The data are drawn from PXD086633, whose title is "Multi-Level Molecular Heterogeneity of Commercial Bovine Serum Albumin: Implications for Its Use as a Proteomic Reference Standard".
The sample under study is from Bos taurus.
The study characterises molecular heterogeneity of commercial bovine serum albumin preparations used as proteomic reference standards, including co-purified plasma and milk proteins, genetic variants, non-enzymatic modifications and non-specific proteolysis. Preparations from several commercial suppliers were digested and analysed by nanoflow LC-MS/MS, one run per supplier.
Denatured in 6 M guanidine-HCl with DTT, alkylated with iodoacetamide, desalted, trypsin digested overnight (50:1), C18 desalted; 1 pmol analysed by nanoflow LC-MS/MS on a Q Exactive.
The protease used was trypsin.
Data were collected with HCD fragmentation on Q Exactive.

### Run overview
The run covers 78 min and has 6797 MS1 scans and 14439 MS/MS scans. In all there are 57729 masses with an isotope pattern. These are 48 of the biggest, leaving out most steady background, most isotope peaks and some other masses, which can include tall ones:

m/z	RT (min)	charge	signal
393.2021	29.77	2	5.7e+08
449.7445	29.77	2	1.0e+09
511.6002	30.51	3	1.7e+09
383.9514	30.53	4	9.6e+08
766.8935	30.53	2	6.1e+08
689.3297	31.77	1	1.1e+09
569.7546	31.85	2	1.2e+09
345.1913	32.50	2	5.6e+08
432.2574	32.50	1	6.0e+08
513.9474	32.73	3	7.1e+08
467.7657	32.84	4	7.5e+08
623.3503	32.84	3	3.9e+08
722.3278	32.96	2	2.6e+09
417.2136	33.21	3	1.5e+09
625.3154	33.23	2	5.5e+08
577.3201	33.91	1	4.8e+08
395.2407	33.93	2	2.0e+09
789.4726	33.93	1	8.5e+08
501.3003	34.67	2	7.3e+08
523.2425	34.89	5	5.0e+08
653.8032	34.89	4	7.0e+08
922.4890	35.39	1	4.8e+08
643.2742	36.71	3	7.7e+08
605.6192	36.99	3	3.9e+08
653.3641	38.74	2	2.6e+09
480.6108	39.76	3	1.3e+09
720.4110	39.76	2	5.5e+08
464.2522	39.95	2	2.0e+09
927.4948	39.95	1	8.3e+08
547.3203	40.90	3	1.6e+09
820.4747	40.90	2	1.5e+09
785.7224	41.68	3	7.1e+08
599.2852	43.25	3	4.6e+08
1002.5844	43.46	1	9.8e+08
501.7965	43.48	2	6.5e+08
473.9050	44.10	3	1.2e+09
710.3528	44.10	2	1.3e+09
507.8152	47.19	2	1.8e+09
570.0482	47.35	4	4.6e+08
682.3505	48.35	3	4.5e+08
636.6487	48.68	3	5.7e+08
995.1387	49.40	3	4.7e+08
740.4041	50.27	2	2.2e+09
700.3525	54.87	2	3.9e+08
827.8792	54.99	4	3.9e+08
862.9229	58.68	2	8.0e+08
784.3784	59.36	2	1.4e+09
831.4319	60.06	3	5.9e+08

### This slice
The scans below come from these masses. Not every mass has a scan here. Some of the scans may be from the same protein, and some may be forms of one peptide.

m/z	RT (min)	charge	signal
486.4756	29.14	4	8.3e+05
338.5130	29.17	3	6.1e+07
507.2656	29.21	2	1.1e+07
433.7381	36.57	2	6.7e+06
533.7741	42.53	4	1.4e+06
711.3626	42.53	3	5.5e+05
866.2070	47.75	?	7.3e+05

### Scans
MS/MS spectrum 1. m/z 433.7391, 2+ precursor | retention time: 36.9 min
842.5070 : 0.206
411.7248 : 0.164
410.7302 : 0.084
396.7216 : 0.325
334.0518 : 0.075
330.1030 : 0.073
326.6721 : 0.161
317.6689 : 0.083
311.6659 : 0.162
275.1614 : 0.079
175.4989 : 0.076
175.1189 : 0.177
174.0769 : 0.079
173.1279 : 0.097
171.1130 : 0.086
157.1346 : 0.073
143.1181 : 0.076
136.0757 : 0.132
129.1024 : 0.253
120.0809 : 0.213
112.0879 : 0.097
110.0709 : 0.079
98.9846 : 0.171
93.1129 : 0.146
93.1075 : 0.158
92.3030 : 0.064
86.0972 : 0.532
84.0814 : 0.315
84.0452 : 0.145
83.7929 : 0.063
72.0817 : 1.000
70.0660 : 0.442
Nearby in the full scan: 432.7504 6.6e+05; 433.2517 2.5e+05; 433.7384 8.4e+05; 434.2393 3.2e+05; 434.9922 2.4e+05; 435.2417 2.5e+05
ID: unknown

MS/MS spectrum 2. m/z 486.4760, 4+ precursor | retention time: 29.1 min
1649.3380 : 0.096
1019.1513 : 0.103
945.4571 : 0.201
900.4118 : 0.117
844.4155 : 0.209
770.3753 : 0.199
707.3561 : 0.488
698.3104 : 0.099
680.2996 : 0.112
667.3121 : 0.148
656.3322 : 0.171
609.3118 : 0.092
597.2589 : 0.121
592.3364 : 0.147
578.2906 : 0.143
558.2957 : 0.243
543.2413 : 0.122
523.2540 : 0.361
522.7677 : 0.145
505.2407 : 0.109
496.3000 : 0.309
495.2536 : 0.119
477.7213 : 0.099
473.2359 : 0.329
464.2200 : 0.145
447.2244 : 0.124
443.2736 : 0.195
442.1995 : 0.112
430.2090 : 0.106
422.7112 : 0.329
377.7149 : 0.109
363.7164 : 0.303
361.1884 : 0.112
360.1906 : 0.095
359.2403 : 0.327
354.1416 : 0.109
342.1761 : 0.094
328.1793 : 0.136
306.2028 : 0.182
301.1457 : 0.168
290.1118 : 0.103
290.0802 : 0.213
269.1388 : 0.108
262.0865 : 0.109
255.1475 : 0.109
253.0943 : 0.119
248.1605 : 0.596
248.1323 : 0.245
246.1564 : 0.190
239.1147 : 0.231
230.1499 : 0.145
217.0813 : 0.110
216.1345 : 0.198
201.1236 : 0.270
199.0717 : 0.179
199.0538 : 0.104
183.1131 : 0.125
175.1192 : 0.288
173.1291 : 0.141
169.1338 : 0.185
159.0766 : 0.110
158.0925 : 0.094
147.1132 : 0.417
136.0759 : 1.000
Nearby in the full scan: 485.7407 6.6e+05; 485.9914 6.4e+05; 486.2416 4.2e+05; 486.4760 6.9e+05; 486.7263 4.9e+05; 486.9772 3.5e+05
ID: SKGSYSC(cam)EVTHDGSTVTK, probability 75%; else something unlisted, probability 25%
Peak assignments: 136.0759 = immonium Y | 147.1132 = y1+ | 173.1291 = int. VT-CO | 183.1131 = int. VT-H2O | 201.1236 = int. VT | 216.1345 = b2+ | 230.1499 = y2-H2O+ | 239.1147 = int. TH | 248.1605 = y2+ | 253.0943 = int. HD | 255.1475 = b3-H2O+ | 262.0865 = int. C(cam)E-CO | 290.0802 = int. C(cam)E | 342.1761 = b4-H2O+ | 354.1416 = int. THD | 360.1906 = b4+ | 422.7112 = y8++ | 473.2359 = y9++ | 495.2536 = a5+ | 505.2407 = b5-H2O+ | 522.7677 = y10++ | 523.2540 = b5+ | 578.2906 = y11-H2O++ | 592.3364 = y6+ | 667.3121 = y12++ | 707.3561 = y7+ | 844.4155 = y8+ | 945.4571 = y9+

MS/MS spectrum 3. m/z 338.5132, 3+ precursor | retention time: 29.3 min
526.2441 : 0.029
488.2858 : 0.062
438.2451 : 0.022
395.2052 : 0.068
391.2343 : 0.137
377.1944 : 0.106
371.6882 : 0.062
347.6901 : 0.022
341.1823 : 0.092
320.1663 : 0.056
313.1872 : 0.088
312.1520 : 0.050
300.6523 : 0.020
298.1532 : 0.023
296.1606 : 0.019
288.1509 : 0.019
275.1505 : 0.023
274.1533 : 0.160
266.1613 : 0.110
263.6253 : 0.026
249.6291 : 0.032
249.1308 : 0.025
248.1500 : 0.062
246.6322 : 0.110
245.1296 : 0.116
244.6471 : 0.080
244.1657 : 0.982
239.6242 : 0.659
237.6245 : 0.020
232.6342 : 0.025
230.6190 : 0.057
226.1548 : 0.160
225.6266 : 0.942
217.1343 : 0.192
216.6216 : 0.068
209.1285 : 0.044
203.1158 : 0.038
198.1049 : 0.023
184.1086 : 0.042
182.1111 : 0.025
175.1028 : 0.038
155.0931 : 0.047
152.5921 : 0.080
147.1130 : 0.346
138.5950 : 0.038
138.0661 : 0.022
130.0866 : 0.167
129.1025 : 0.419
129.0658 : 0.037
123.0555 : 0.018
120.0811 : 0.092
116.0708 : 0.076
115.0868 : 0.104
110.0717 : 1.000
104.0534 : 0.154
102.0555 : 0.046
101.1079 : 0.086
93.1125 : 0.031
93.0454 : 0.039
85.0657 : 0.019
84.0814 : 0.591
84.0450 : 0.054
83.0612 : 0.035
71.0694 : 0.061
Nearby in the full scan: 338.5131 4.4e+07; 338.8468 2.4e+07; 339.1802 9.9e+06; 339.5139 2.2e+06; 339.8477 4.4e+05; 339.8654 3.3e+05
ID: HKEMPFPK, probability 99%
Peak assignments: 84.0450 = immonium E-H2O | 84.0814 = immonium K-NH3 | 101.1079 = immonium K | 102.0555 = immonium E | 104.0534 = immonium M | 110.0717 = immonium H | 120.0811 = immonium F | 129.1025 = y1-H2O+ | 130.0866 = y1-NH3+ | 147.1130 = y1+ | 198.1049 = b3++ | 217.1343 = int. PF-CO | 226.1548 = y2-H2O+ | 244.1657 = y2+ | 244.6471 = y4++ | 245.1296 = int. PF | 248.1500 = b2-H2O+ | 263.6253 = b4++ | 266.1613 = b2+ | 312.1520 = b5++ | 377.1944 = b3-H2O+ | 391.2343 = y3+ | 395.2052 = b3+ | 488.2858 = y4+ | 526.2441 = b4+

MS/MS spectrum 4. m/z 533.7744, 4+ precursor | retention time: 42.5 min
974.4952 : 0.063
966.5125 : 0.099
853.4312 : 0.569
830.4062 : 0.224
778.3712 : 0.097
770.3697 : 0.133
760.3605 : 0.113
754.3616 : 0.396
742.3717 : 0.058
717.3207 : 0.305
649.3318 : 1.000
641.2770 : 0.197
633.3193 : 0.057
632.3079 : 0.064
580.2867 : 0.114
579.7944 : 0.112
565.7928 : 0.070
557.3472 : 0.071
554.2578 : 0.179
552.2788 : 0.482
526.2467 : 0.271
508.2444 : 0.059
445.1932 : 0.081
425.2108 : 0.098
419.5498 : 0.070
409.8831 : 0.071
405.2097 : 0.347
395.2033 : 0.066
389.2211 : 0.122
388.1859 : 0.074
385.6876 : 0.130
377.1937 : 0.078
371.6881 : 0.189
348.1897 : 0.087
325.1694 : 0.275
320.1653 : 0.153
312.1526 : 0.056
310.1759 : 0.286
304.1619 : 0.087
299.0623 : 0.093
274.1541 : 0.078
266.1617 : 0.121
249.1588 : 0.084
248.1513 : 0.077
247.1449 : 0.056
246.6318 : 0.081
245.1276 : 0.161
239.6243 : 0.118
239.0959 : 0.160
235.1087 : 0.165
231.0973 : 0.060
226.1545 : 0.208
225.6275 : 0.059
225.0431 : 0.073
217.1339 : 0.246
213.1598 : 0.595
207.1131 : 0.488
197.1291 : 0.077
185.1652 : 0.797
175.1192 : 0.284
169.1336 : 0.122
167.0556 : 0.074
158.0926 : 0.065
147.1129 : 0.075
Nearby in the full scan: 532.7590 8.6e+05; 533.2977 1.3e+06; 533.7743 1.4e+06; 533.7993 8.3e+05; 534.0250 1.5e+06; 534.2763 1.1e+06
Relative to scan 3, this peptide measures about 1118.55 Da heavier. The peaks in common include scan 3's b2+, b3+, b4+ and b5++.
ID: HKEMPFPKYPVEPFTER, probability 99%
Peak assignments: 158.0926 = y1-NH3+ | 175.1192 = y1+ | 248.1513 = b2-H2O+ | 266.1617 = b2+ | 304.1619 = y2+ | 312.1526 = b5++ | 325.1694 = y5++ | 377.1937 = b3-H2O+ | 385.6876 = b6++ | 388.1859 = y3-NH3+ | 389.2211 = int. PKY | 395.2033 = b3+ | 405.2097 = y3+ | 425.2108 = b7-H2O++ | 526.2467 = b4+ | 552.2788 = y4+ | 579.7944 = b9++ | 632.3079 = y5-NH3+ | 649.3318 = y5+ | 742.3717 = b12++ | 760.3605 = y6-H2O+ | 770.3697 = b6+ | 778.3712 = y6+ | 974.4952 = y8+
Likely co-fragmented peptide: VLVLDTDYK, charge 2, m/z 533.30; its peaks: 147.1129 = y1+ | 213.1598 = b2+ | 310.1759 = y2+ | 641.2770 = y5+ | 754.3616 = y6+ | 853.4312 = y7+ | 966.5125 = y8+

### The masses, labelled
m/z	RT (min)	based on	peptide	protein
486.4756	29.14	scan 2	SKGSYSC(cam)EVTHDGSTVTK (uncertain)	-
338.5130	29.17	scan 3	HKEMPFPK	CSN2
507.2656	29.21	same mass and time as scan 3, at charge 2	HKEMPFPK	CSN2
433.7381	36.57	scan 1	no label	-
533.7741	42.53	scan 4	HKEMPFPKYPVEPFTER	a variant or close relative of CSN2
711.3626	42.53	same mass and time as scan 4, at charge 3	HKEMPFPKYPVEPFTER	a variant or close relative of CSN2
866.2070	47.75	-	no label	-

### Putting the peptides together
- Scans 3 and 4: 2 peptides of Beta-casein (CSN2, P02666) or of its close relatives.